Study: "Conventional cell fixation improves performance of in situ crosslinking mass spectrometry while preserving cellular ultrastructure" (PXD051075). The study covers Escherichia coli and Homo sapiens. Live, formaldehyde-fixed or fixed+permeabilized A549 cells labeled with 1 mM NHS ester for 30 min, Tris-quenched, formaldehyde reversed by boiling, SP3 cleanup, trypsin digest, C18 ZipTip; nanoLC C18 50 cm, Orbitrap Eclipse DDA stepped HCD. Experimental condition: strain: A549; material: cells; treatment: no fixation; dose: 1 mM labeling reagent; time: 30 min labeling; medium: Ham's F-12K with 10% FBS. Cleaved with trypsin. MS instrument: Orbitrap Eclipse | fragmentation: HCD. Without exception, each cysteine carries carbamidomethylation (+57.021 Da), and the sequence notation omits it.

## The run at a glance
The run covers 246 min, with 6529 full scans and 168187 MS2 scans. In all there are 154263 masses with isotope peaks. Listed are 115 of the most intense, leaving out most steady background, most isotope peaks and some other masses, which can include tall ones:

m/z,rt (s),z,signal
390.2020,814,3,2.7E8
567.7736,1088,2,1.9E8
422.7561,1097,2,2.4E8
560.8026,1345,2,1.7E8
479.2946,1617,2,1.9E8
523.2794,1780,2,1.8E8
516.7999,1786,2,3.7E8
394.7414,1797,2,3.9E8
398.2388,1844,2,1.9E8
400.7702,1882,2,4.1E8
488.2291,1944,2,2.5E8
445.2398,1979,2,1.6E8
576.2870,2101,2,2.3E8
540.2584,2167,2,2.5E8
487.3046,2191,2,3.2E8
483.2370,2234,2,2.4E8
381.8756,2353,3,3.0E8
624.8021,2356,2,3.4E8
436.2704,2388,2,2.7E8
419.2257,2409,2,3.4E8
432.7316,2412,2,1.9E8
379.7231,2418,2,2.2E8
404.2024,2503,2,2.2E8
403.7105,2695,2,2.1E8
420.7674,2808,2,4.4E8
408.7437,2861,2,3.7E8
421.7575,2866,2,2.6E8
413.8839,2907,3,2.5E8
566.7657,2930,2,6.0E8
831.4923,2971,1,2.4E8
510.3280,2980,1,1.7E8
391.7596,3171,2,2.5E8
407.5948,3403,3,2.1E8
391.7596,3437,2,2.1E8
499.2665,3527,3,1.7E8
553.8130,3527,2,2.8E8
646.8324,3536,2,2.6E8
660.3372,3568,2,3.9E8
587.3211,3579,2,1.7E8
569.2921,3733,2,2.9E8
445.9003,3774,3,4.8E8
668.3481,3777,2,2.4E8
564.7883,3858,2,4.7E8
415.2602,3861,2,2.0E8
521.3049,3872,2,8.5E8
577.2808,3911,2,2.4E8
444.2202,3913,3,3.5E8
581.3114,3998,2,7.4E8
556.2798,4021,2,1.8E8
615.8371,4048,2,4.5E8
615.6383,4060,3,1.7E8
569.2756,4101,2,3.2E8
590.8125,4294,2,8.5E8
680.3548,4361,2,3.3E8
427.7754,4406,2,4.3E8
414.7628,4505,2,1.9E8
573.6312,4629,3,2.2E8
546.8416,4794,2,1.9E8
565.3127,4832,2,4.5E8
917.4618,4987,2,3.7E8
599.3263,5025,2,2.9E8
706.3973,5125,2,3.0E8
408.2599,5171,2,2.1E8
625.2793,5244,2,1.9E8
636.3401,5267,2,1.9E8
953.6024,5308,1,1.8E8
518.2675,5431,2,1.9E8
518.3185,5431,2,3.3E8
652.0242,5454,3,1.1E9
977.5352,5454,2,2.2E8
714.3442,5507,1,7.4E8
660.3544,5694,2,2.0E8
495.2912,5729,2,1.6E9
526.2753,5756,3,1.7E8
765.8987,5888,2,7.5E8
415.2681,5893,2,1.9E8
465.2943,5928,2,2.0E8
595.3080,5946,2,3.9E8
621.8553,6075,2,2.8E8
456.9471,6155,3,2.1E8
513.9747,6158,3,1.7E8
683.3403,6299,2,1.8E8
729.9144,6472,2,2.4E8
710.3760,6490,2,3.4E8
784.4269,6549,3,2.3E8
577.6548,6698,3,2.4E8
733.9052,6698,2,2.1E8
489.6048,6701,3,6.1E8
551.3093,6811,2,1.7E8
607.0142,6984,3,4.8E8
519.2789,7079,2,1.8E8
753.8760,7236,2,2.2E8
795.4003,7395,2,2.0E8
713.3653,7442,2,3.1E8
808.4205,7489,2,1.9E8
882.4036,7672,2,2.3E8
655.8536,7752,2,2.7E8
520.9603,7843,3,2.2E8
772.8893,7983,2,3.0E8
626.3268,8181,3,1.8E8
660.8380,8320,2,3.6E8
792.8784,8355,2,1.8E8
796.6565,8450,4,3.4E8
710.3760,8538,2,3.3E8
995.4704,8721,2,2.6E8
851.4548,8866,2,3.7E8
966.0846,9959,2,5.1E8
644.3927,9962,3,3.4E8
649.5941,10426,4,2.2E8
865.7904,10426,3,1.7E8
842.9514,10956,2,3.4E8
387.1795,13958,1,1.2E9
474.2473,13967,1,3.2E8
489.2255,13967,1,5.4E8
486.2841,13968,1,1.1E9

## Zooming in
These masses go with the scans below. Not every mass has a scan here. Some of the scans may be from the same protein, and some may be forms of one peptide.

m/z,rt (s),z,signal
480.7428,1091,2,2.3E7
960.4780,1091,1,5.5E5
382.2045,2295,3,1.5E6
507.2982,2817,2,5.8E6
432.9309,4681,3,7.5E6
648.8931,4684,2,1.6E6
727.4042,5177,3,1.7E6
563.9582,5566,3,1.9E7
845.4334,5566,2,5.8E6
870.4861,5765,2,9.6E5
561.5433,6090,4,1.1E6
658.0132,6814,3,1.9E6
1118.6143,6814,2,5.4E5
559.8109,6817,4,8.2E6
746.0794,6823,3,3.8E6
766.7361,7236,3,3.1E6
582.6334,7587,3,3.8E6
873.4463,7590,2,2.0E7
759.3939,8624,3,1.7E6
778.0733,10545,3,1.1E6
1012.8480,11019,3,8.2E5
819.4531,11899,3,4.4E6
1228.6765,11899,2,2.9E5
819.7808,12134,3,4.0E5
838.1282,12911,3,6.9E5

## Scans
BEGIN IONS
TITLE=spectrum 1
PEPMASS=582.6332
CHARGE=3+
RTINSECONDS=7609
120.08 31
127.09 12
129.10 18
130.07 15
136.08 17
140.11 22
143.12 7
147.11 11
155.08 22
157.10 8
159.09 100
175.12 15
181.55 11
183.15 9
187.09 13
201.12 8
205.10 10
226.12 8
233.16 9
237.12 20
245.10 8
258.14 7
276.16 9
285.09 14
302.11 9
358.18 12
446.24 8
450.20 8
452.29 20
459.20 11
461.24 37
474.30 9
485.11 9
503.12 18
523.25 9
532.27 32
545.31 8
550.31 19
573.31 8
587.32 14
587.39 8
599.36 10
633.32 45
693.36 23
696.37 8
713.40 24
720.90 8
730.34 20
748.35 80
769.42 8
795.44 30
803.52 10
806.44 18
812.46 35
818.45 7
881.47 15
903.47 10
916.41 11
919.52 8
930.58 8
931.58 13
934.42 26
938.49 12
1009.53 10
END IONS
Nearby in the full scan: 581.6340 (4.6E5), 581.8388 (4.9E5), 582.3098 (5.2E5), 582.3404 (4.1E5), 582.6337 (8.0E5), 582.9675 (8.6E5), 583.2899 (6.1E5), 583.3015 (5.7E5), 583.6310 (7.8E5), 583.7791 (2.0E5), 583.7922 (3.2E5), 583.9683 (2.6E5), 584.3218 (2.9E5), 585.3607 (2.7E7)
Candidate: GPIK[Propionyl]FNVWDTAGQEK
P(correct): 90%
From: GTP-binding nuclear protein Ran (RAN, P62826)
Fragment assignments: {"159.09": "imm. W", "748.35": "y7", "633.32": "y6", "461.24": "y4", "812.46": "b7", "532.27": "y5", "120.08": "imm. F", "795.44": "b7-NH3", "934.42": "y8", "713.40": "b6", "155.08": "b2", "452.29": "b4", "730.34": "y7-H2O", "129.10": "y1-H2O", "127.09": "a2", "459.20": "y8-NH3^2+", "916.41": "y8-H2O", "147.11": "y1", "599.36": "b5", "276.16": "y2", "302.11": "internal WD", "446.24": "internal K[Propionyl]FN", "545.31": "internal K[Propionyl]FNV", "696.37": "b6-NH3", "258.14": "y2-H2O"}

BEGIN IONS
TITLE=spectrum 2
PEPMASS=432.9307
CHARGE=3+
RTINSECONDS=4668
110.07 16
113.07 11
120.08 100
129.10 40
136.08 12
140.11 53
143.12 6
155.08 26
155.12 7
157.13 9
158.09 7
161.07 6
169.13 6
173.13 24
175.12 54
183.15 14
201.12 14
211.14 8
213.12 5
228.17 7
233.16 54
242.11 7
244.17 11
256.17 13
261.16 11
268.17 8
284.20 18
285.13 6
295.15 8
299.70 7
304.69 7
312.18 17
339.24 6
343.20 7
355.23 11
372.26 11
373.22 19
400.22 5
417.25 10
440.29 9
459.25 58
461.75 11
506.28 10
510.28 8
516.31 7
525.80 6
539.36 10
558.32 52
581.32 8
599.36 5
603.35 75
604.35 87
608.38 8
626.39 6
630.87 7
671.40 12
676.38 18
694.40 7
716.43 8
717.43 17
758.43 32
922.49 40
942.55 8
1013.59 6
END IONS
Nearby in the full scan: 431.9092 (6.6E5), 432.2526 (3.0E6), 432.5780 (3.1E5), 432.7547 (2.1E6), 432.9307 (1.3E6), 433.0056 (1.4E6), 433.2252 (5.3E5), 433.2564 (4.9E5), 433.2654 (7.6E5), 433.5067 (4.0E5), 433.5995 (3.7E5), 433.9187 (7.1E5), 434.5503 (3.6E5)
Candidate: VK[Propionyl]AK[Propionyl]SIVFHR
P(correct): 85%
From: GTP-binding nuclear protein Ran (RAN, P62826)
Fragment assignments: {"120.08": "imm. F", "459.25": "y3", "175.12": "y1", "558.32": "y4", "758.43": "y6", "284.20": "b2", "312.18": "y2", "110.07": "imm. H", "671.40": "y5", "355.23": "b3", "539.36": "b4", "440.29": "internal K[Propionyl]AK[Propionyl]", "608.38": "b5-H2O", "295.15": "y2-NH3", "942.55": "y7", "343.20": "internal AK[Propionyl]S", "304.69": "b5-H2O^2+", "158.09": "y1-NH3", "1013.59": "y8", "626.39": "b5", "599.36": "y9^2+"}

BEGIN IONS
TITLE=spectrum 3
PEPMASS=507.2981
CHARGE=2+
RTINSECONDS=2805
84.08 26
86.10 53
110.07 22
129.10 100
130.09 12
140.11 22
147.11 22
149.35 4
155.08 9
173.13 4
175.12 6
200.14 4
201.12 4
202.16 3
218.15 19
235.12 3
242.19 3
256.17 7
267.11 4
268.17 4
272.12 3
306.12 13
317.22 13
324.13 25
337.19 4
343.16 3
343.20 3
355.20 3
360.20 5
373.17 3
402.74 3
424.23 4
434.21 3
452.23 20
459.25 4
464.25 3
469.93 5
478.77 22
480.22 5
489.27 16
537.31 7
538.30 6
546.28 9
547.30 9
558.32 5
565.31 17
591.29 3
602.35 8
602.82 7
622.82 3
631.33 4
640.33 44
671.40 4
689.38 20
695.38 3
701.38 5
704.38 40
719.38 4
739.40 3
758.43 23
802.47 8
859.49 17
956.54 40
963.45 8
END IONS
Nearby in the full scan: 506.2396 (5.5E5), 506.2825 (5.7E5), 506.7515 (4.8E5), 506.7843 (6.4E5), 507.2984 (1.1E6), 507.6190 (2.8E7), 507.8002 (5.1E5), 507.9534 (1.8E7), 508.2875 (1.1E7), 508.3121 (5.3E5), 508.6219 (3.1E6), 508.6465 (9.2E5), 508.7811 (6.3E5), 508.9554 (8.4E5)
Compared with scan 2, the neutral mass is about 283.19 Da lighter. Shared peaks include scan 2's y1, y3, y4, y5 and y6. Moved by the same mass: scan 2's b4 to 256.17 (b2 here), b5 to 343.20 (b3 here).
Candidate: AK[Propionyl]SIVFHR
P(correct): 60%
From: GTP-binding nuclear protein Ran (RAN, P62826), if the peptide is right
Fragment assignments: {"86.10": "imm. L/I", "758.43": "y6", "110.07": "imm. H", "256.17": "b2", "175.12": "y1", "558.32": "y4", "671.40": "y5", "459.25": "y3", "343.20": "b3"}

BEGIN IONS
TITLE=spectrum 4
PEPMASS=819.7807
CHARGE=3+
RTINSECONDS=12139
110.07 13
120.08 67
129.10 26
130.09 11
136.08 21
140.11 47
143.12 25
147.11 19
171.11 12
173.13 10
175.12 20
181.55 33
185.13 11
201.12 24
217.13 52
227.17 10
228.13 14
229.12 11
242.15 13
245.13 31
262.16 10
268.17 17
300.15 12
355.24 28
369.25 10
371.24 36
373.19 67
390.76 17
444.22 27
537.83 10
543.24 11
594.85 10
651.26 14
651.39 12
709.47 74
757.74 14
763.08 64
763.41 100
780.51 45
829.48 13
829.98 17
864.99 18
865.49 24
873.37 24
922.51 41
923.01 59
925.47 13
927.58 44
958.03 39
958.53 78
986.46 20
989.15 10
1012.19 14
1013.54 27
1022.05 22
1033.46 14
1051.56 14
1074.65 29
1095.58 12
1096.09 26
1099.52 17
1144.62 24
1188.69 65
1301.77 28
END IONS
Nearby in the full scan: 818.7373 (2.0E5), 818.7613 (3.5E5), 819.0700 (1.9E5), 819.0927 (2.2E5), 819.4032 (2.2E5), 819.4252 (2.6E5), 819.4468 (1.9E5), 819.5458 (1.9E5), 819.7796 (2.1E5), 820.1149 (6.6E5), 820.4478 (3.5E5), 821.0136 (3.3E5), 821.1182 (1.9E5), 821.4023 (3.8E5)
Candidate: GLPFQAN[Deamidated]AQDIINFFAPLKPVR
P(correct): 98%
From: G-rich sequence factor 1 (GRSF1, Q12849)
Fragment assignments: {"763.41": "y20^3+ isotope", "958.53": "y17^2+ isotope", "709.47": "y6", "373.19": "internal PFQ", "120.08": "imm. F", "1188.69": "y10", "763.08": "y20^3+", "923.01": "y16^2+ isotope", "217.13": "internal PF-CO", "780.51": "y7", "927.58": "y8", "922.51": "y16^2+", "958.03": "y17^2+", "371.24": "y3", "245.13": "internal PF", "1074.65": "y9", "1301.77": "y11", "355.24": "y6^2+", "444.22": "internal PFQA", "1013.54": "y18-NH3^2+", "1096.09": "y19^2+ isotope", "143.12": "a2", "865.49": "y15^2+ isotope", "201.12": "internal DI-CO", "1022.05": "y18^2+", "175.12": "y1", "864.99": "y15^2+", "829.98": "y14^2+ isotope", "390.76": "y7^2+", "268.17": "b3", "228.13": "internal IN", "829.48": "y14^2+", "1095.58": "y19^2+", "651.39": "y11^2+", "171.11": "b2", "229.12": "internal DI", "227.17": "internal II", "594.85": "y10^2+", "537.83": "y9^2+"}

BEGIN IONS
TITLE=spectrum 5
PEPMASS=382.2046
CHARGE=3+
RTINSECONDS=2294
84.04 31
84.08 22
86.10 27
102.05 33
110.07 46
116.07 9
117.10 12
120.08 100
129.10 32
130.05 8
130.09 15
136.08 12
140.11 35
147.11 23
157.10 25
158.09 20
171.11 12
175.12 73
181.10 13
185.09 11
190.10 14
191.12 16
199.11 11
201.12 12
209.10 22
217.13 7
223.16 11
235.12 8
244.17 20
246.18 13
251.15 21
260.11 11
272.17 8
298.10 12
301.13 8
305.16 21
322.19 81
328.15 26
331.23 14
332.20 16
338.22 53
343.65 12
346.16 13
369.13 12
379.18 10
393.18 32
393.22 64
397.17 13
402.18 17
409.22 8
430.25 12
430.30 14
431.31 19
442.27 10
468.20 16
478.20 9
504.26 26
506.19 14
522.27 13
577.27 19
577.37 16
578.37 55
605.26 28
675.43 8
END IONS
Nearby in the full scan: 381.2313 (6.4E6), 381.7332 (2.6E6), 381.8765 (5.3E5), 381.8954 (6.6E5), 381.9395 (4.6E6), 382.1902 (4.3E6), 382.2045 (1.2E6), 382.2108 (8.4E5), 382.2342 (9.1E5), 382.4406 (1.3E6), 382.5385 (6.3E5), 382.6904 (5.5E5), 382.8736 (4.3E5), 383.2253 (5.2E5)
Candidate: HLTGEFEK[Propionyl]K
P(correct): 65%
From: GTP-binding nuclear protein Ran (RAN, P62826), if the peptide is right
Fragment assignments: {"120.08": "imm. F", "110.07": "imm. H", "102.05": "imm. E", "129.10": "y1-H2O", "84.04": "imm. E-H2O", "86.10": "imm. L/I", "147.11": "y1", "84.08": "imm. K-NH3", "251.15": "b2", "130.09": "y1-NH3", "331.23": "y2", "223.16": "a2", "442.27": "y3-H2O", "409.22": "b4"}

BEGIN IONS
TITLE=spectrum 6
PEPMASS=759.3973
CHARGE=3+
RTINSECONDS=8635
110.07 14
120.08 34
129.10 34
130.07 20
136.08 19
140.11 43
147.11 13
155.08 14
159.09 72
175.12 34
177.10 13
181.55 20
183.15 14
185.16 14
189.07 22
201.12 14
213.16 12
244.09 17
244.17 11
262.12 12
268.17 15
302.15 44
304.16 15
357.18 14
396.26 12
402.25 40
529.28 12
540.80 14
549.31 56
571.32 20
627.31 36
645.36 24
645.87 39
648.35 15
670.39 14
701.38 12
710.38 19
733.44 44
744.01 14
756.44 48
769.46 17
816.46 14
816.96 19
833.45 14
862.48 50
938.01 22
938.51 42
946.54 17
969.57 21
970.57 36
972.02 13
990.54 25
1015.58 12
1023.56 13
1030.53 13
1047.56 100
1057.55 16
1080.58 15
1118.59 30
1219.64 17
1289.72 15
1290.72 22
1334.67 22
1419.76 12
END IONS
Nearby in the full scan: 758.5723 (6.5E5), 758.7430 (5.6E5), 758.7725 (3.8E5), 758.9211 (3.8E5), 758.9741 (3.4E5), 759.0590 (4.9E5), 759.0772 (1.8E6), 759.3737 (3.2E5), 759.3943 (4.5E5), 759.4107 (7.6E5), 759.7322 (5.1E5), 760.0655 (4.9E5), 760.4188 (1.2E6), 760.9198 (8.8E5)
Candidate: GPIKFNVWDTAGQEK[Propionyl]FGGLR
P(correct): 90%
From: GTP-binding nuclear protein Ran (RAN, P62826)
Fragment assignments: {"1047.56": "y9", "159.09": "imm. W", "549.31": "y5", "862.48": "y7", "756.44": "b7", "733.44": "y6", "402.25": "y4", "120.08": "imm. F", "175.12": "y1", "1118.59": "y10", "990.54": "y8", "1334.67": "y12", "1219.64": "y11", "1057.55": "b9", "268.17": "b3", "155.08": "b2", "1030.53": "y9-NH3", "529.28": "b9^2+", "262.12": "internal FN", "396.26": "b4"}

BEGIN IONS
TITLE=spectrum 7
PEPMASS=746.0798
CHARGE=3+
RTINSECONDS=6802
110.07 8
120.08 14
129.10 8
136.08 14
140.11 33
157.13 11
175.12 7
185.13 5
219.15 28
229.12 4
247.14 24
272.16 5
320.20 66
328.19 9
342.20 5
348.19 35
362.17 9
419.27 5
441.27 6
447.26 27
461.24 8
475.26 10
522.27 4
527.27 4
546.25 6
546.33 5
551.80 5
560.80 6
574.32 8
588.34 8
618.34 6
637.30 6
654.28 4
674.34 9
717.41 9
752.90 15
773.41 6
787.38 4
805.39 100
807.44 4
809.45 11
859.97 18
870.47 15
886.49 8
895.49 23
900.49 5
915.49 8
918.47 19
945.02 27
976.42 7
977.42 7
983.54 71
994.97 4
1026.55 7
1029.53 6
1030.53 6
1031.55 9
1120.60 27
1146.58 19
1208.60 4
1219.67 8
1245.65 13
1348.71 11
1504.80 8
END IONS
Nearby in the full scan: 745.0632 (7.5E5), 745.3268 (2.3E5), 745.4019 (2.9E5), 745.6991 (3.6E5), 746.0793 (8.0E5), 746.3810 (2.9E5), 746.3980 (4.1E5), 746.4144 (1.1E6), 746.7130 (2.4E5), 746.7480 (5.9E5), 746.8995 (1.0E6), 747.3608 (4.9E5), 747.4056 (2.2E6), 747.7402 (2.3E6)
Candidate: K[Propionyl]YVATLGVEVHPLVFHTNR
P(correct): 90%
From: GTP-binding nuclear protein Ran (RAN, P62826)
Fragment assignments: {"983.54": "y8", "320.20": "a2", "348.19": "b2", "219.15": "internal VF-CO", "945.02": "y17^2+", "1120.60": "y9", "447.26": "b3", "247.14": "internal VF", "895.49": "y16^2+", "859.97": "y15^2+", "752.90": "y13^2+", "136.08": "imm. Y", "120.08": "imm. F", "157.13": "a1", "1348.71": "y11", "809.45": "y14^2+", "328.19": "internal VEV", "674.34": "y5", "1031.55": "b18^2+", "1219.67": "y10", "886.49": "y7", "1504.80": "y13", "110.07": "imm. H", "175.12": "y1", "1026.55": "y18^2+", "773.41": "y6", "618.34": "b11-H2O^2+", "560.80": "y9^2+", "551.80": "y9-H2O^2+", "272.16": "internal VAT", "419.27": "a3", "527.27": "y4", "229.12": "internal VE"}

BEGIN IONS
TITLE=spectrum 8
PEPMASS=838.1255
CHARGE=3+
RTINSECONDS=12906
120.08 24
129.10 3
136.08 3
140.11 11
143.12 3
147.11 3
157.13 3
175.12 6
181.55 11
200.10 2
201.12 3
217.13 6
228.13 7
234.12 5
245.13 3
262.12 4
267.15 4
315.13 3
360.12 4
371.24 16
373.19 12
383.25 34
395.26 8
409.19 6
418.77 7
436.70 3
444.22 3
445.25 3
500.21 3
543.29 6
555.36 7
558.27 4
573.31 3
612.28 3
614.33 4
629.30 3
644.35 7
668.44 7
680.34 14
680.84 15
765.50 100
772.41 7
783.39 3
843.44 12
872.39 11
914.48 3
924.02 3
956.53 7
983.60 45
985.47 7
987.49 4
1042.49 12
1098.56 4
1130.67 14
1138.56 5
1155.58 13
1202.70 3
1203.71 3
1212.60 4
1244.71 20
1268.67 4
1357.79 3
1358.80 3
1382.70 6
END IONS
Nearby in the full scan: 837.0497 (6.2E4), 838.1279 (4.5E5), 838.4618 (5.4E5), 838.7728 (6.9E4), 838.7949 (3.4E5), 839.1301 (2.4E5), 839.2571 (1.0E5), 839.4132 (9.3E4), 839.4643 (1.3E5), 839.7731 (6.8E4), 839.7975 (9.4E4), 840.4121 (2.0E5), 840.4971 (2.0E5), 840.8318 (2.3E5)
Candidate: GLPFQANAQDIINFFAPLK[Propionyl]PVR
P(correct): 90%
From: G-rich sequence factor 1 (GRSF1, Q12849)
Fragment assignments: {"765.50": "y6", "983.60": "y8", "383.25": "y6^2+", "120.08": "imm. F", "1244.71": "y10", "371.24": "y3", "1130.67": "y9", "1155.58": "b11", "1042.49": "b10", "373.19": "internal PFQ", "395.26": "internal PLK[Propionyl]", "228.13": "internal IN", "418.77": "y7^2+", "555.36": "y4", "668.44": "y5", "1382.70": "b13", "217.13": "internal PF-CO", "409.19": "internal NFF", "175.12": "y1", "543.29": "b5", "234.12": "internal NF-CO", "1138.56": "b11-NH3", "262.12": "internal NF", "614.33": "b6", "558.27": "internal PFQAN", "1268.67": "b12", "444.22": "internal PFQA", "1358.80": "y11 isotope", "245.13": "internal PF", "143.12": "a2", "629.30": "internal PFQANA", "315.13": "internal AQD", "1357.79": "y11", "200.10": "internal QA"}

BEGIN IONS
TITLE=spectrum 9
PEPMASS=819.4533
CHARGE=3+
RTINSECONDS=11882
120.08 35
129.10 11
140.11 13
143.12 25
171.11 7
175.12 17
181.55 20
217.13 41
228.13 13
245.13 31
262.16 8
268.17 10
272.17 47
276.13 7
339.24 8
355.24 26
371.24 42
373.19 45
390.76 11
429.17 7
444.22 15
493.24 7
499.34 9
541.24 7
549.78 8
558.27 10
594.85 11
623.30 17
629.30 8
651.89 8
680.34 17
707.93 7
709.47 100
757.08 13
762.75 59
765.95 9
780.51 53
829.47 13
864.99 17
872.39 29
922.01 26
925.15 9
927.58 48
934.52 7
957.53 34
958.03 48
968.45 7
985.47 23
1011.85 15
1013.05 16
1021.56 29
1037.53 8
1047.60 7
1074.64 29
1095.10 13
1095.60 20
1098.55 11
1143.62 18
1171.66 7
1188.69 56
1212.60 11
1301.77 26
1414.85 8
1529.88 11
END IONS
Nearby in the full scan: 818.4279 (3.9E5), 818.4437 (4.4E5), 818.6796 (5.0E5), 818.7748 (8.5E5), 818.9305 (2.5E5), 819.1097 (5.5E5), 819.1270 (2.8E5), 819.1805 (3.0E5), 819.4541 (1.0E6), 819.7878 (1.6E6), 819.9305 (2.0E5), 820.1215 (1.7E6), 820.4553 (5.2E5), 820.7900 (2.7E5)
Against scan 4, the neutral mass is about 0.98 Da lighter. The peaks in common include scan 4's y7^2+, y8, y9, y10, y10^2+, y11, y14^2+ and y15^2+. Shifted by that mass, divided by the ion's charge: scan 4's y16^2+ to 922.01, y17^2+ to 957.53, y18^2+ to 1021.56, y19^2+ to 1095.10, y20^3+ to 762.75.
Candidate: GLPFQANAQDIINFFAPLKPVR
P(correct): 99%
From: G-rich sequence factor 1 (GRSF1, Q12849)
Fragment assignments: {"709.47": "y6", "762.75": "y20^3+", "1188.69": "y10", "780.51": "y7", "927.58": "y8", "958.03": "y17^2+ isotope", "373.19": "internal PFQ", "371.24": "y3", "217.13": "internal PF-CO", "120.08": "imm. F", "957.53": "y17^2+", "245.13": "internal PF", "1021.56": "y18^2+", "1074.64": "y9", "1301.77": "y11", "922.01": "y16^2+", "355.24": "y6^2+", "143.12": "a2", "1095.60": "y19^2+ isotope", "1143.62": "y20^2+", "175.12": "y1", "864.99": "y15^2+", "1013.05": "y18-NH3^2+", "444.22": "internal PFQA", "829.47": "y14^2+", "228.13": "internal IN", "1095.10": "y19^2+", "594.85": "y10^2+", "1529.88": "y13", "390.76": "y7^2+", "558.27": "internal PFQAN", "268.17": "b3", "499.34": "y4", "339.24": "internal PLK", "629.30": "internal PFQANA", "1414.85": "y12", "171.11": "b2", "276.13": "internal FQ", "707.93": "y12^2+", "429.17": "internal NAQD", "1171.66": "y10-NH3"}

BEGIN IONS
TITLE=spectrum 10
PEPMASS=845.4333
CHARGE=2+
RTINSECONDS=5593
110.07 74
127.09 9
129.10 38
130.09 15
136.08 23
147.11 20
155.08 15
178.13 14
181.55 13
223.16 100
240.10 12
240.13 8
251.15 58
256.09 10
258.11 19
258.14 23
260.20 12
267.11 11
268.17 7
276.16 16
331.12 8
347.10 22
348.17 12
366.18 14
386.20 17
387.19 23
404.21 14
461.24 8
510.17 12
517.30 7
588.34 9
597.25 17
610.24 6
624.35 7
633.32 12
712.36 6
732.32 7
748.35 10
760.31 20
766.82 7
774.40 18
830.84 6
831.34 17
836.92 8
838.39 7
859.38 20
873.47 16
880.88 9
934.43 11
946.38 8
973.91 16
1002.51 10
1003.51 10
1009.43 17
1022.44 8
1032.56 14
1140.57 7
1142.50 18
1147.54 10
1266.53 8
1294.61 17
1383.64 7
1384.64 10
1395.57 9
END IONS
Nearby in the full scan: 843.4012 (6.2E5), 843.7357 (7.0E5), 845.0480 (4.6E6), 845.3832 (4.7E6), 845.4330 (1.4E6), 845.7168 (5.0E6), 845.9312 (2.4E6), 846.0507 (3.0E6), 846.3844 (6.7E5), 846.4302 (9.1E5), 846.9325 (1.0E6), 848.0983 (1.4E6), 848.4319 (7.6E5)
Relative to scan 1, this peptide measures about 56.03 Da lighter. The peaks in common include that scan's b2, y1, y2, y4, y6, y7 and y8.
Candidate: GPIKFNVWDTAGQEK
P(correct): 99%
From: GTP-binding nuclear protein Ran (RAN, P62826)
Fragment assignments: {"129.10": "y1-H2O", "258.14": "y2-H2O", "387.19": "y3-NH3", "147.11": "y1", "386.20": "y3-H2O", "1294.61": "y11", "276.16": "y2", "155.08": "b2", "130.09": "y1-NH3", "404.21": "y3", "633.32": "y6", "934.43": "y8", "748.35": "y7", "1147.54": "y10", "127.09": "a2", "461.24": "y4", "836.92": "prec-NH3^2+", "268.17": "b3"}

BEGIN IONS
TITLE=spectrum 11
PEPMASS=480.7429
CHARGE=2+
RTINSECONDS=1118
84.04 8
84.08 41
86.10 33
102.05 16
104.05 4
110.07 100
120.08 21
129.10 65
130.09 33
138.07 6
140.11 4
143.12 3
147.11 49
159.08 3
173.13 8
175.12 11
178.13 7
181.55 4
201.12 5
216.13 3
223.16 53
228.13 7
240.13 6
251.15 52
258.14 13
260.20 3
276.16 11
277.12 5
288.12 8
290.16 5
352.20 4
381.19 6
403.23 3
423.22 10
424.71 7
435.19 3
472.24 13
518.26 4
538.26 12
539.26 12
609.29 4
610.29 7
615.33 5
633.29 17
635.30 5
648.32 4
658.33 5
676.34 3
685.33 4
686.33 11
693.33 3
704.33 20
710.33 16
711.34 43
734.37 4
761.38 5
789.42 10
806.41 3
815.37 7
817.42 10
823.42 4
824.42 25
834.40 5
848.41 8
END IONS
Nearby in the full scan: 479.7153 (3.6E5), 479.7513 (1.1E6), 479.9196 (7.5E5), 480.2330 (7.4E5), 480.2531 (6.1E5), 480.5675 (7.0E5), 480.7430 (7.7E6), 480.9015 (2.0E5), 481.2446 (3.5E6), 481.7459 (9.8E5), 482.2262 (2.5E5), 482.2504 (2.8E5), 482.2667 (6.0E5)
Candidate: HLTGEFEK
P(correct): 99%
From: GTP-binding nuclear protein Ran (RAN, P62826)
Fragment assignments: {"110.07": "imm. H", "129.10": "y1-H2O", "223.16": "a2", "251.15": "b2", "147.11": "y1", "84.08": "imm. K-NH3", "86.10": "imm. L/I", "130.09": "y1-NH3", "120.08": "imm. F", "102.05": "imm. E", "710.33": "y6", "258.14": "y2-H2O", "538.26": "b5", "276.16": "y2", "423.22": "y3", "288.12": "internal TGE", "84.04": "imm. E-H2O", "277.12": "internal EF", "609.29": "y5", "823.42": "y7", "685.33": "b6", "352.20": "b3", "435.19": "internal TGEF", "159.08": "internal TG"}

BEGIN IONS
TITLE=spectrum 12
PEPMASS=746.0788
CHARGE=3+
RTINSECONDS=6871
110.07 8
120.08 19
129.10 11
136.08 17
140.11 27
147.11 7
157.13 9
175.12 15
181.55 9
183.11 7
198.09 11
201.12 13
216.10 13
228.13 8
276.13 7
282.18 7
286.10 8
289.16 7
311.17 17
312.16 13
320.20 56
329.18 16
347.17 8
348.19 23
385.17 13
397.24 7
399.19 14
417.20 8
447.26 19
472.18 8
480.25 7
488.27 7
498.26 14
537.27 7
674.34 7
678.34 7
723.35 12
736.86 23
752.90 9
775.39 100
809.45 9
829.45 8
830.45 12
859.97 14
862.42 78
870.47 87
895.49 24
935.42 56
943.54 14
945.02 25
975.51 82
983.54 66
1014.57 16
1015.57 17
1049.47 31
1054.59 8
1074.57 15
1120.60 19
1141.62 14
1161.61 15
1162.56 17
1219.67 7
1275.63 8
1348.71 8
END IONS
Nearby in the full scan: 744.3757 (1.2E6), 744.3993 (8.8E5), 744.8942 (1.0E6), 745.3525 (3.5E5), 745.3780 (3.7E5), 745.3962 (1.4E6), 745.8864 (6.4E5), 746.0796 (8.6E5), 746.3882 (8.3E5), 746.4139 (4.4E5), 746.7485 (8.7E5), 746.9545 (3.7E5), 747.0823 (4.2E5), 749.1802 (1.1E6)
Same precursor as scan 7. The peaks in common include that scan's y9, y10, y11, y13^2+, y14^2+, y15^2+, y16^2+ and y17^2+.
Candidate: K[Propionyl]YVATLGVEVHPLVFHTNR
P(correct): 90%
From: GTP-binding nuclear protein Ran (RAN, P62826)
Fragment assignments: {"983.54": "y8", "320.20": "a2", "945.02": "y17^2+", "895.49": "y16^2+", "348.19": "b2", "120.08": "imm. F", "447.26": "b3", "1120.60": "y9", "136.08": "imm. Y", "175.12": "y1", "859.97": "y15^2+", "809.45": "y14^2+", "157.13": "a1", "752.90": "y13^2+", "1348.71": "y11", "110.07": "imm. H", "674.34": "y5", "289.16": "y2", "1219.67": "y10"}

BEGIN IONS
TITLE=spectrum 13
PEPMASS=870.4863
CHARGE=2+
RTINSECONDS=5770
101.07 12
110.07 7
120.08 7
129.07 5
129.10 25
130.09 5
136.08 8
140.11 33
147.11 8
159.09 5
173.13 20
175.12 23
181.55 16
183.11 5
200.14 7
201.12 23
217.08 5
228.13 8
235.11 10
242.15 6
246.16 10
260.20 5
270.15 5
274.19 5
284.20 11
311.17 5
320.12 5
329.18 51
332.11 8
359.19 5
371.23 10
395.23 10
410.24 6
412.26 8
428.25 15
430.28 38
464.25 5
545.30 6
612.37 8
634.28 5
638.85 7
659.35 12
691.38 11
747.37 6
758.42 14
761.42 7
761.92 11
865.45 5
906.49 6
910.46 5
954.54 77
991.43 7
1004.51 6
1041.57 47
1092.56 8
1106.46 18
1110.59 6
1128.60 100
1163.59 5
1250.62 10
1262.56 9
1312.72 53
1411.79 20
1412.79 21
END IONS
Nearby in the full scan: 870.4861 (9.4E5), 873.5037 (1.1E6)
Candidate: SLQVK[Propionyl]SSPVVNDGVVR
P(correct): 90%
From: G-rich sequence factor 1 (GRSF1, Q12849)
Fragment assignments: {"1128.60": "y11", "954.54": "y9", "1312.72": "y12", "329.18": "b3", "1041.57": "y10", "430.28": "y4", "175.12": "y1", "201.12": "b2", "1412.79": "y13 isotope", "1411.79": "y13", "173.13": "a2", "428.25": "b4", "758.42": "y7", "659.35": "y6", "101.07": "imm. Q", "761.92": "y14-H2O^2+ isotope", "284.20": "internal VK[Propionyl]", "371.23": "internal VK[Propionyl]S", "228.13": "internal QV", "412.26": "internal QVK[Propionyl]", "612.37": "b5", "761.42": "y14-H2O^2+", "200.14": "internal QV-CO", "242.15": "internal LQ", "1110.59": "y11-H2O", "545.30": "y5", "410.24": "b4-H2O", "274.19": "y2", "359.19": "internal K[Propionyl]SS", "311.17": "b3-H2O", "183.11": "b2-H2O"}

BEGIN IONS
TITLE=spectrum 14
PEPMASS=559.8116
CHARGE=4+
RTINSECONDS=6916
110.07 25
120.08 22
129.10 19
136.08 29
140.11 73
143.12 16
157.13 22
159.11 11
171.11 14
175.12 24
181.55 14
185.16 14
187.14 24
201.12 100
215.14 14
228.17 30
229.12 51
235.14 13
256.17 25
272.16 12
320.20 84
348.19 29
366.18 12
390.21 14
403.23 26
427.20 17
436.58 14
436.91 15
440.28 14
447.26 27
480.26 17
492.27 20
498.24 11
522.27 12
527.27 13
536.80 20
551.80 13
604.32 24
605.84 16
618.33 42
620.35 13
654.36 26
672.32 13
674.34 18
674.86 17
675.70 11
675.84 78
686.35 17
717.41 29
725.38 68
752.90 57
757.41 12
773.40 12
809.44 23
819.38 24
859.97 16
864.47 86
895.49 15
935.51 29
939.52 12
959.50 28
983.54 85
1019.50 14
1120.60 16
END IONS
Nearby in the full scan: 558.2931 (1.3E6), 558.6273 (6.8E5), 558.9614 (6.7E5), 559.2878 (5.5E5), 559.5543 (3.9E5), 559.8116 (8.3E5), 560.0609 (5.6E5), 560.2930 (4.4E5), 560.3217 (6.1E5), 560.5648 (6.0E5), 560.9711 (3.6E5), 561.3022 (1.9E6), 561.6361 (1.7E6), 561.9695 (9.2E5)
Same neutral mass as scan 7, at another charge, but 2 min later. Recurring here: scan 7's y5, y6, y8, y9, y13^2+, y14^2+, y15^2+ and y16^2+.
Candidate: K[Propionyl]YVATLGVEVHPLVFHTNR
P(correct): 90%
From: GTP-binding nuclear protein Ran (RAN, P62826)
Fragment assignments: {"983.54": "y8", "320.20": "a2", "752.90": "y13^2+", "348.19": "b2", "136.08": "imm. Y", "447.26": "b3", "110.07": "imm. H", "175.12": "y1", "809.44": "y14^2+", "157.13": "a1", "120.08": "imm. F", "492.27": "y8^2+", "674.34": "y5", "674.86": "y11^2+", "859.97": "y15^2+", "1120.60": "y9", "895.49": "y16^2+", "390.21": "y3", "551.80": "y9-H2O^2+", "527.27": "y4", "272.16": "internal VAT", "773.40": "y6", "366.18": "internal EVH"}

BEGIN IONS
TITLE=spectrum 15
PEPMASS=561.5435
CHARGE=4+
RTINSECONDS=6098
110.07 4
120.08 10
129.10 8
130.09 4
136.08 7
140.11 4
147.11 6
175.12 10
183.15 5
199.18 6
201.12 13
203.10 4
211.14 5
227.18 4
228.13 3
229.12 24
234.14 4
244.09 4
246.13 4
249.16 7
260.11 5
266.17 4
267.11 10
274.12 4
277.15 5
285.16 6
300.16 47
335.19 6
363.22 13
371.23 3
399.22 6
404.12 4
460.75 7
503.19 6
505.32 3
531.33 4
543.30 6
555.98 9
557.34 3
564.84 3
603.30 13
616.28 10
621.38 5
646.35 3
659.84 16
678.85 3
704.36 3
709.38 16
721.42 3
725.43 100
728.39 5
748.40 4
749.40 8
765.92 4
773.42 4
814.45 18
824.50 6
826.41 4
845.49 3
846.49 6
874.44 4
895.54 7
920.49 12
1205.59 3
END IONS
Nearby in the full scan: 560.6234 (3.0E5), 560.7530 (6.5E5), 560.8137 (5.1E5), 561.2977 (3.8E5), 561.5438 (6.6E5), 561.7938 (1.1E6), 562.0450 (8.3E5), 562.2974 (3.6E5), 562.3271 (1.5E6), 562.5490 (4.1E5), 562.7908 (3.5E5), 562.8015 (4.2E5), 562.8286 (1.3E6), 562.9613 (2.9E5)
Candidate: VCENIPIVLCGN[Deamidated]KVDIKDR
P(correct): 90%
From: GTP-binding nuclear protein Ran (RAN, P62826)
Fragment assignments: {"814.45": "y14^2+", "659.84": "y11^2+", "709.38": "y12^2+", "603.30": "y10^2+", "616.28": "b5", "175.12": "y1", "543.30": "y14^3+", "503.19": "b4", "260.11": "b2", "728.39": "y6-NH3", "266.17": "y4^2+", "404.12": "internal CEN", "531.33": "y4", "826.41": "b7", "765.92": "y13^2+", "646.35": "y5", "1205.59": "y10"}

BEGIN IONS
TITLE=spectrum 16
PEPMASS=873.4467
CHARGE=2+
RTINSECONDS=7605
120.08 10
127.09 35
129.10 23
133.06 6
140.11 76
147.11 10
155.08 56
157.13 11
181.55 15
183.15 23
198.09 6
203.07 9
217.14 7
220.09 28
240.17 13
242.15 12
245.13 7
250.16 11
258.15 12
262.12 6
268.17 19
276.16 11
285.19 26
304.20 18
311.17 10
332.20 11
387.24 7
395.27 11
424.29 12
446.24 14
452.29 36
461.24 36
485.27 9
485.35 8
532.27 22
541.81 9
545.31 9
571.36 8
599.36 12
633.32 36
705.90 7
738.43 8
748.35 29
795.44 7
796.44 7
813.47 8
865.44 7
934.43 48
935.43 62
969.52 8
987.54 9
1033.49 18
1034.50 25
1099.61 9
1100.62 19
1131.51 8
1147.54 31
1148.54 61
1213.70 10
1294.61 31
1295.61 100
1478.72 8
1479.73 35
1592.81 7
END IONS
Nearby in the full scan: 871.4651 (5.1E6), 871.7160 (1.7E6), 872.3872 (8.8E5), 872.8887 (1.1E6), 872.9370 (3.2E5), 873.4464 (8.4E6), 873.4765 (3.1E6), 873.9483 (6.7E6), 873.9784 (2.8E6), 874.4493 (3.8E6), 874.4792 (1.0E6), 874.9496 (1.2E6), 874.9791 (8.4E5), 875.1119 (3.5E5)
The same neutral mass as scan 1, in a different charge state and at about the same time. The peaks in common include that scan's b5, y1, y2, y4, y5, y6, y7 and y8.
Candidate: GPIK[Propionyl]FNVWDTAGQEK
P(correct): 90%
From: GTP-binding nuclear protein Ran (RAN, P62826)
Fragment assignments: {"155.08": "b2", "934.43": "y8", "452.29": "b4", "461.24": "y4", "633.32": "y6", "127.09": "a2", "1147.54": "y10", "1294.61": "y11", "748.35": "y7", "129.10": "y1-H2O", "532.27": "y5", "268.17": "b3", "1033.49": "y9", "446.24": "internal K[Propionyl]FN", "240.17": "a3", "424.29": "a4", "258.15": "y2-H2O", "599.36": "b5", "276.16": "y2", "250.16": "b3-H2O", "395.27": "internal PIK[Propionyl]", "120.08": "imm. F", "147.11": "y1", "545.31": "internal K[Propionyl]FNV", "1478.72": "y12", "571.36": "a5", "795.44": "b7-NH3"}

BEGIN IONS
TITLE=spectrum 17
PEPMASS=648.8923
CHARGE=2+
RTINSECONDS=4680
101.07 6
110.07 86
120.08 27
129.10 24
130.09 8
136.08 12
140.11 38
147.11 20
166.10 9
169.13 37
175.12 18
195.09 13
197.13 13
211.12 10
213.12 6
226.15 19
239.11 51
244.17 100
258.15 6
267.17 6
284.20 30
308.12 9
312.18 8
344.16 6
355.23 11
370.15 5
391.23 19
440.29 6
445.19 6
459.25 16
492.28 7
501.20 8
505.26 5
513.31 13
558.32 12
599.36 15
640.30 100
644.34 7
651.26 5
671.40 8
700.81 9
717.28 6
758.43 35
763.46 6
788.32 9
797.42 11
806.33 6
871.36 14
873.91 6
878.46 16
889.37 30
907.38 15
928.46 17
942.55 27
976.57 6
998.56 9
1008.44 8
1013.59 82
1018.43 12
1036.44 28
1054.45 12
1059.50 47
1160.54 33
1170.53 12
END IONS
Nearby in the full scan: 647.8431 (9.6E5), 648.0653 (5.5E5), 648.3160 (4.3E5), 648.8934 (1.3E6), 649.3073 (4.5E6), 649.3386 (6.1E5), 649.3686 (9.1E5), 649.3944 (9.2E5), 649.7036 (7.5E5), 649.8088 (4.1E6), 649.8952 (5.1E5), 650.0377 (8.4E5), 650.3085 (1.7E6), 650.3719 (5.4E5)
Same neutral mass as scan 2, at another charge and at about the same time. Shared peaks include that scan's y2, y3, y4, y5, y6, y7, y8 and y9^2+.
Candidate: VK[Propionyl]AK[Propionyl]SIVFHR
P(correct): 90%
From: GTP-binding nuclear protein Ran (RAN, P62826)
Fragment assignments: {"110.07": "imm. H", "1013.59": "y8", "758.43": "y6", "284.20": "b2", "942.55": "y7", "120.08": "imm. F", "175.12": "y1", "459.25": "y3", "599.36": "y9^2+", "558.32": "y4", "355.23": "b3", "312.18": "y2", "671.40": "y5", "267.17": "b2-NH3", "440.29": "internal K[Propionyl]AK[Propionyl]"}

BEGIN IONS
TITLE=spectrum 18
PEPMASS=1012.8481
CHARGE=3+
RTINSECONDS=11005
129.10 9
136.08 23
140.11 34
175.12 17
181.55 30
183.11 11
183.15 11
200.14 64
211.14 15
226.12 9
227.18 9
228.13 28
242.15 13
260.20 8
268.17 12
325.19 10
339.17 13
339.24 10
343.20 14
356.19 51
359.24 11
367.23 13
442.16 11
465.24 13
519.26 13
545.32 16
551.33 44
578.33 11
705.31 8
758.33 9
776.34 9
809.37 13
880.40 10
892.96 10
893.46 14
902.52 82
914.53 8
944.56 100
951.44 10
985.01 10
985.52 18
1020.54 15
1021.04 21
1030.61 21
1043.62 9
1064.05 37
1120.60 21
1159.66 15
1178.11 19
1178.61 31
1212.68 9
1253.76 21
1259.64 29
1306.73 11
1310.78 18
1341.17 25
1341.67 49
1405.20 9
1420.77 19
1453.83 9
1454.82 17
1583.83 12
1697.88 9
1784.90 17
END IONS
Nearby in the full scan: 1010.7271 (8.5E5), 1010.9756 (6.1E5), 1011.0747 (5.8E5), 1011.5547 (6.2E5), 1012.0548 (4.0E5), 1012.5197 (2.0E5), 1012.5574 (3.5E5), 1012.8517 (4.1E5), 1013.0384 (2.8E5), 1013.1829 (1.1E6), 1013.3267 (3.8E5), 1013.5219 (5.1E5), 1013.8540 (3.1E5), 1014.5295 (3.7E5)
Candidate: NLQYYDISAK[Propionyl]SNYNFEKPFLWLAR
P(correct): 90%
From: GTP-binding nuclear protein Ran (RAN, P62826)
Fragment assignments: {"902.52": "y7", "200.14": "a2", "356.19": "b3", "1341.67": "y21^2+ isotope", "1064.05": "y17^2+", "1178.61": "y19^2+ isotope", "1259.64": "y20^2+", "228.13": "b2", "1341.17": "y21^2+", "136.08": "imm. Y", "1030.61": "y8", "1021.04": "y16^2+ isotope", "1120.60": "y18^2+", "1420.77": "y11", "1178.11": "y19^2+", "985.52": "y15^2+ isotope", "1784.90": "y14", "175.12": "y1", "545.32": "y4", "1020.54": "y16^2+", "1159.66": "y9", "893.46": "y14^2+ isotope", "343.20": "internal SAK[Propionyl]", "339.17": "b3-NH3", "519.26": "b4", "242.15": "internal LQ", "1583.83": "y12", "359.24": "y3", "442.16": "internal YYD", "1306.73": "y10", "985.01": "y15^2+", "892.96": "y14^2+", "325.19": "internal SAK[Propionyl]-H2O", "1697.88": "y13", "1405.20": "y22^2+"}

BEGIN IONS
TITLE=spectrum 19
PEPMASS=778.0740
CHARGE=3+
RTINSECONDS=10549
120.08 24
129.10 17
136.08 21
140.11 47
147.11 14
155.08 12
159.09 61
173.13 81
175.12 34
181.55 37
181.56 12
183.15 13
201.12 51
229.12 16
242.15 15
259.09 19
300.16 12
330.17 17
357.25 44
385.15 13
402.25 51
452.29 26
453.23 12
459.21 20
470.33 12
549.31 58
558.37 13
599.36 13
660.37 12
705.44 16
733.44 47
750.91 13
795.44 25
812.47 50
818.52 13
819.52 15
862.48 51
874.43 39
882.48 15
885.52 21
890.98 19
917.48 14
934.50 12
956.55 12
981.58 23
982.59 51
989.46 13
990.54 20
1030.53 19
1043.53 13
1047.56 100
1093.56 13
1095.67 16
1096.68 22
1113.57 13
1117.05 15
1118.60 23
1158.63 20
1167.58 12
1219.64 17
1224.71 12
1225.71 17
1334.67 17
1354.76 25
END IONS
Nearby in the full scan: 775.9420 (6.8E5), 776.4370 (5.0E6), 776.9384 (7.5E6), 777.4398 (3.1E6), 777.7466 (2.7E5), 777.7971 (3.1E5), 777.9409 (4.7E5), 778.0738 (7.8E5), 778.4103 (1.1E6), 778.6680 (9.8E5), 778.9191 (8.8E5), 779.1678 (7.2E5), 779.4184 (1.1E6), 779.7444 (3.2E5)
Compared with scan 6, this peptide measures about 56.03 Da heavier. Shared peaks include that scan's y5, y6, y7, y8, y9, y10, y11 and y12. Moved by the same mass: that scan's b4 to 452.29, b7 to 812.47, b9 to 1113.57.
Candidate: GPIK[Propionyl]FNVWDTAGQEK[Propionyl]FGGLR
P(correct): 90%
From: GTP-binding nuclear protein Ran (RAN, P62826)
Fragment assignments: {"1047.56": "y9", "159.09": "imm. W", "549.31": "y5", "862.48": "y7", "402.25": "y4", "812.47": "b7", "733.44": "y6", "175.12": "y1", "452.29": "b4", "795.44": "b7-NH3", "120.08": "imm. F", "1118.60": "y10", "990.54": "y8", "1030.53": "y9-NH3", "1219.64": "y11", "1334.67": "y12", "599.36": "b5", "1113.57": "b9", "155.08": "b2"}

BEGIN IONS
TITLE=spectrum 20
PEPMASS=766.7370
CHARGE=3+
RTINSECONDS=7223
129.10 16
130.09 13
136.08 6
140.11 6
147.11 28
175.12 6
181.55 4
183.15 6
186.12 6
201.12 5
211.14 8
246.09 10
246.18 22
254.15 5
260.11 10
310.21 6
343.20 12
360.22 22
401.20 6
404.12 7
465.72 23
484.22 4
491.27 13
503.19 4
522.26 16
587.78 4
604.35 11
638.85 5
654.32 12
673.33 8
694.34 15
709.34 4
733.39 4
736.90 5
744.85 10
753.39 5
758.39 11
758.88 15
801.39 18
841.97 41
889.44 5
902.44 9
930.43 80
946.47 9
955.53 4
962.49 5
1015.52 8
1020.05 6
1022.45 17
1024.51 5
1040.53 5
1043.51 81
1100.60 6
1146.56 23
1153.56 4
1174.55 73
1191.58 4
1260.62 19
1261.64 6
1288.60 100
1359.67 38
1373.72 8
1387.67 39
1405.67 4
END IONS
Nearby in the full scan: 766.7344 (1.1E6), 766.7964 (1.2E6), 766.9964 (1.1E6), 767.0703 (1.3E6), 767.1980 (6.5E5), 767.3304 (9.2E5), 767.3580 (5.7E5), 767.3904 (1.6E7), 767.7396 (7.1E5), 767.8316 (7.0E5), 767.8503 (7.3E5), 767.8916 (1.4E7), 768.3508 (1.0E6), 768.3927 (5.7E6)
Candidate: VCENIPIVLCGNKVDIK[Propionyl]DR
P(correct): 20%
Runners-up: VCENIPIVLCGNK[Propionyl]VDIKDR (10%)
Localization is not certain.
From: GTP-binding nuclear protein Ran (RAN, P62826), if the peptide is right
Fragment assignments under the best match: {"841.97": "y14^2+", "260.11": "b2", "1373.72": "y11", "1020.05": "y17^2+", "175.12": "y1", "1100.60": "y9", "736.90": "y12^2+", "955.53": "y16^2+", "503.19": "b4"}

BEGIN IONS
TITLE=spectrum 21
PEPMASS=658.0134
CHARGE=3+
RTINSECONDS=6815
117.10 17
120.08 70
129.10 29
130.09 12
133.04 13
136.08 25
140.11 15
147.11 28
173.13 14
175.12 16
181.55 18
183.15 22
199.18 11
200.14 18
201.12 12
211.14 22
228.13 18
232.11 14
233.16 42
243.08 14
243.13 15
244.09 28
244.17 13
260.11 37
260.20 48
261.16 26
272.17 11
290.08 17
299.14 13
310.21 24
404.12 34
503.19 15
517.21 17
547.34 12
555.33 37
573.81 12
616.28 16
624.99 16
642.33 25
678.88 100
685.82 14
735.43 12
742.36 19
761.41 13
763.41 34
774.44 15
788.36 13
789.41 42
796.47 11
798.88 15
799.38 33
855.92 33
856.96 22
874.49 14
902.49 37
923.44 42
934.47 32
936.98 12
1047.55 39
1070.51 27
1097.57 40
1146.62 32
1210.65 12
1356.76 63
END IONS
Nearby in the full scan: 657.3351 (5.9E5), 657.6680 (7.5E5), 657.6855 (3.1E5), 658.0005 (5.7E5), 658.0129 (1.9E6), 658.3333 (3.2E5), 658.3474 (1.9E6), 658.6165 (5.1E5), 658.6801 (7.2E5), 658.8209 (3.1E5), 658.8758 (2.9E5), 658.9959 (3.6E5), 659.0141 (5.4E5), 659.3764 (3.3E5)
Relative to scan 15, the neutral mass is about 271.13 Da lighter. Shared peaks include that scan's b2, b4 and b5. Shifted by that mass, divided by the ion's charge: that scan's y4 to 260.20 (y2 here), y10 to 934.47 (y8 here), y12^2+ to 573.81 (y10^2+ here), y14^2+ to 678.88 (y12^2+ here).
Candidate: VCENIPIVLCGN[Deamidated]KVDIK
P(correct): 95%
From: GTP-binding nuclear protein Ran (RAN, P62826)
Fragment assignments: {"678.88": "y12^2+", "1356.76": "y12", "260.20": "y2", "1047.55": "y9", "260.11": "b2", "404.12": "internal CEN", "934.47": "y8", "1146.62": "y10", "129.10": "y1-H2O", "147.11": "y1", "310.21": "internal PIV", "856.96": "y15^2+", "517.21": "internal CENI", "624.99": "y16^3+", "616.28": "b5", "774.44": "y7", "503.19": "b4", "232.11": "a2", "133.04": "imm. C(cam)", "573.81": "y10^2+", "130.09": "y1-NH3", "735.43": "y13^2+", "936.98": "y16^2+"}

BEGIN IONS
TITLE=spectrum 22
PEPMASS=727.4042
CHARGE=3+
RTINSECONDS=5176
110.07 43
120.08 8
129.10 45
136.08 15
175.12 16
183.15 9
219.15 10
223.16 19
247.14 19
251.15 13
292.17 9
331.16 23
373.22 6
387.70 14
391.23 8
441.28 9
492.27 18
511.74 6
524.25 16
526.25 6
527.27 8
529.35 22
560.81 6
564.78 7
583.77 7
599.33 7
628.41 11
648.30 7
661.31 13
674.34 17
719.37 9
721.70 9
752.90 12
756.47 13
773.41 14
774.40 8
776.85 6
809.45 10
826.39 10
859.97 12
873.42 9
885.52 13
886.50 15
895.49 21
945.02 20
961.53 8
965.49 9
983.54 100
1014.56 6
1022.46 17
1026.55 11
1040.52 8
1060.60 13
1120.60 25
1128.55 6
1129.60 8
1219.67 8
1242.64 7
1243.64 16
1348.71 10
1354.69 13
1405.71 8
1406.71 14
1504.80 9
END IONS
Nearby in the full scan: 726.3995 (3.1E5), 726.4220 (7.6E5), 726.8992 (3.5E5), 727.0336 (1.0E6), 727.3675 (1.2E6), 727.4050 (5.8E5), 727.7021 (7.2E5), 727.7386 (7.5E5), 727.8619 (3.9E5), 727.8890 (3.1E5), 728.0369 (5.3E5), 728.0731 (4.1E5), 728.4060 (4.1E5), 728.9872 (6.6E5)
Against scan 12, the neutral mass is about 56.02 Da lighter. Recurring here: scan 12's y9, y10, y11, y13^2+, y14^2+, y15^2+, y16^2+ and y17^2+. Shifted by that mass: that scan's b2 to 292.17, b3 to 391.23.
Candidate: KYVATLGVEVHPLVFHTNR
P(correct): 99%
From: GTP-binding nuclear protein Ran (RAN, P62826)
Fragment assignments: {"983.54": "y8", "110.07": "imm. H", "1120.60": "y9", "895.49": "y16^2+", "945.02": "y17^2+", "247.14": "internal VF", "492.27": "y8^2+", "674.34": "y5", "175.12": "y1", "136.08": "imm. Y", "773.41": "y6", "1060.60": "b10", "752.90": "y13^2+", "859.97": "y15^2+", "1026.55": "y18^2+", "1348.71": "y11", "219.15": "internal VF-CO", "809.45": "y14^2+", "1504.80": "y13", "292.17": "b2", "120.08": "imm. F", "527.27": "y4", "961.53": "b9", "1219.67": "y10", "391.23": "b3", "599.33": "b11^2+", "560.81": "y9^2+", "373.22": "b3-H2O"}
Likely co-fragmented peptide: HIDSAHLYNNEEQVGLAIR, charge 3, m/z 727.03; its peaks: b2 251.15, b5 524.25, y5 529.35, y6 628.41, b6 661.31, y7 756.47, y8 885.52, y9 1014.56, y11 1242.64, y12 1405.71

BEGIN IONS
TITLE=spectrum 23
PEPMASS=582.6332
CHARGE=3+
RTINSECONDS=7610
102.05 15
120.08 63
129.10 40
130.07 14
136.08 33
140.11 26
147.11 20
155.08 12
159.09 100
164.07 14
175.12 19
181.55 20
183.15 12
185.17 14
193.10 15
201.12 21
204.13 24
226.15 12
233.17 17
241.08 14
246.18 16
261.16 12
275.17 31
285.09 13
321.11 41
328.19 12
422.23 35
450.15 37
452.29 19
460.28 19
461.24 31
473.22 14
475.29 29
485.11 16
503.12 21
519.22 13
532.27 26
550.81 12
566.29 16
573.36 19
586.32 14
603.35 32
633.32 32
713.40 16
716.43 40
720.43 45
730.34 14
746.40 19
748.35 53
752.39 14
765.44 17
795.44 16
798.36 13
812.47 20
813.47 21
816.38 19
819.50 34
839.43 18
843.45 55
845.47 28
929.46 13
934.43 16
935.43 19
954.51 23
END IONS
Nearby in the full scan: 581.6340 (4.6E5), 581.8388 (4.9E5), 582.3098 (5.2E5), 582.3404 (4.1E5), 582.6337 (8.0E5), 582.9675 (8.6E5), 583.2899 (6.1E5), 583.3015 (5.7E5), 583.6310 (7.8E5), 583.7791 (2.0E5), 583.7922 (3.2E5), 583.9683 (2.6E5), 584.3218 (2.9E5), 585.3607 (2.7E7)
Same precursor as scan 1 and at about the same time. The peaks in common include scan 1's b6, b7, y1, y4, y5, y6, y7 and y8.
Candidate: GPIK[Propionyl]FNVWDTAGQEK
P(correct): 85%
From: GTP-binding nuclear protein Ran (RAN, P62826)
Fragment assignments: {"159.09": "imm. W", "120.08": "imm. F", "748.35": "y7", "129.10": "y1-H2O", "633.32": "y6", "461.24": "y4", "532.27": "y5", "147.11": "y1", "812.47": "b7", "452.29": "b4", "795.44": "b7-NH3", "934.43": "y8", "713.40": "b6", "102.05": "imm. E", "730.34": "y7-H2O", "155.08": "b2"}

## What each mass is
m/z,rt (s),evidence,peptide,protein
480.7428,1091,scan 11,HLTGEFEK,RAN
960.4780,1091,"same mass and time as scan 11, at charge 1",HLTGEFEK,RAN
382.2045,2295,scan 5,HLTGEFEK[Propionyl]K (uncertain),"RAN, if the peptide is right"
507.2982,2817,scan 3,AK[Propionyl]SIVFHR (uncertain),"RAN, if the peptide is right"
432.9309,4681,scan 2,VK[Propionyl]AK[Propionyl]SIVFHR,RAN
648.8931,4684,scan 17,VK[Propionyl]AK[Propionyl]SIVFHR,RAN
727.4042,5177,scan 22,KYVATLGVEVHPLVFHTNR,RAN
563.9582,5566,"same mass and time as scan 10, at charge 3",GPIKFNVWDTAGQEK,RAN
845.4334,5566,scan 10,GPIKFNVWDTAGQEK,RAN
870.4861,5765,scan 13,SLQVK[Propionyl]SSPVVNDGVVR,GRSF1
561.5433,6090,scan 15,VCENIPIVLCGN[Deamidated]KVDIKDR,RAN
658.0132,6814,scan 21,VCENIPIVLCGN[Deamidated]KVDIK,RAN
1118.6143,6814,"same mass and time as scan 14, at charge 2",K[Propionyl]YVATLGVEVHPLVFHTNR,RAN
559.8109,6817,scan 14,K[Propionyl]YVATLGVEVHPLVFHTNR,RAN
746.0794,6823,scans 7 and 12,K[Propionyl]YVATLGVEVHPLVFHTNR,RAN
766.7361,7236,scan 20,VCENIPIVLCGNKVDIK[Propionyl]DR (only a guess),"RAN, if the peptide is right"
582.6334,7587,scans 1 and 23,GPIK[Propionyl]FNVWDTAGQEK,RAN
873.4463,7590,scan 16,GPIK[Propionyl]FNVWDTAGQEK,RAN
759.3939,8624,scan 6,GPIKFNVWDTAGQEK[Propionyl]FGGLR,RAN
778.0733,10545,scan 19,GPIK[Propionyl]FNVWDTAGQEK[Propionyl]FGGLR,RAN
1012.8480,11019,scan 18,NLQYYDISAK[Propionyl]SNYNFEKPFLWLAR,RAN
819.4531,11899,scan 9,GLPFQANAQDIINFFAPLKPVR,GRSF1
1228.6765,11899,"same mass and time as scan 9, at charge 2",GLPFQANAQDIINFFAPLKPVR,GRSF1
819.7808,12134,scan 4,GLPFQAN[Deamidated]AQDIINFFAPLKPVR,GRSF1
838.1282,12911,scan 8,GLPFQANAQDIINFFAPLK[Propionyl]PVR,GRSF1

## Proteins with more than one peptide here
- Scans 1, 2, 6, 7, 10, 11, 12, 14, 15, 16, 17, 18, 19, 21, 22 and 23: 8 peptides of GTP-binding nuclear protein Ran (RAN, P62826). These scans cover residues 30-76, 111-129, 131-140 and 143-166 of its 216 residues. Scans 3, 5 and 20 may belong here too.
- Scans 4, 8, 9 and 13: 2 peptides of G-rich sequence factor 1 (GRSF1, Q12849). These scans cover residues 238-253 and 407-428 of its 480 residues.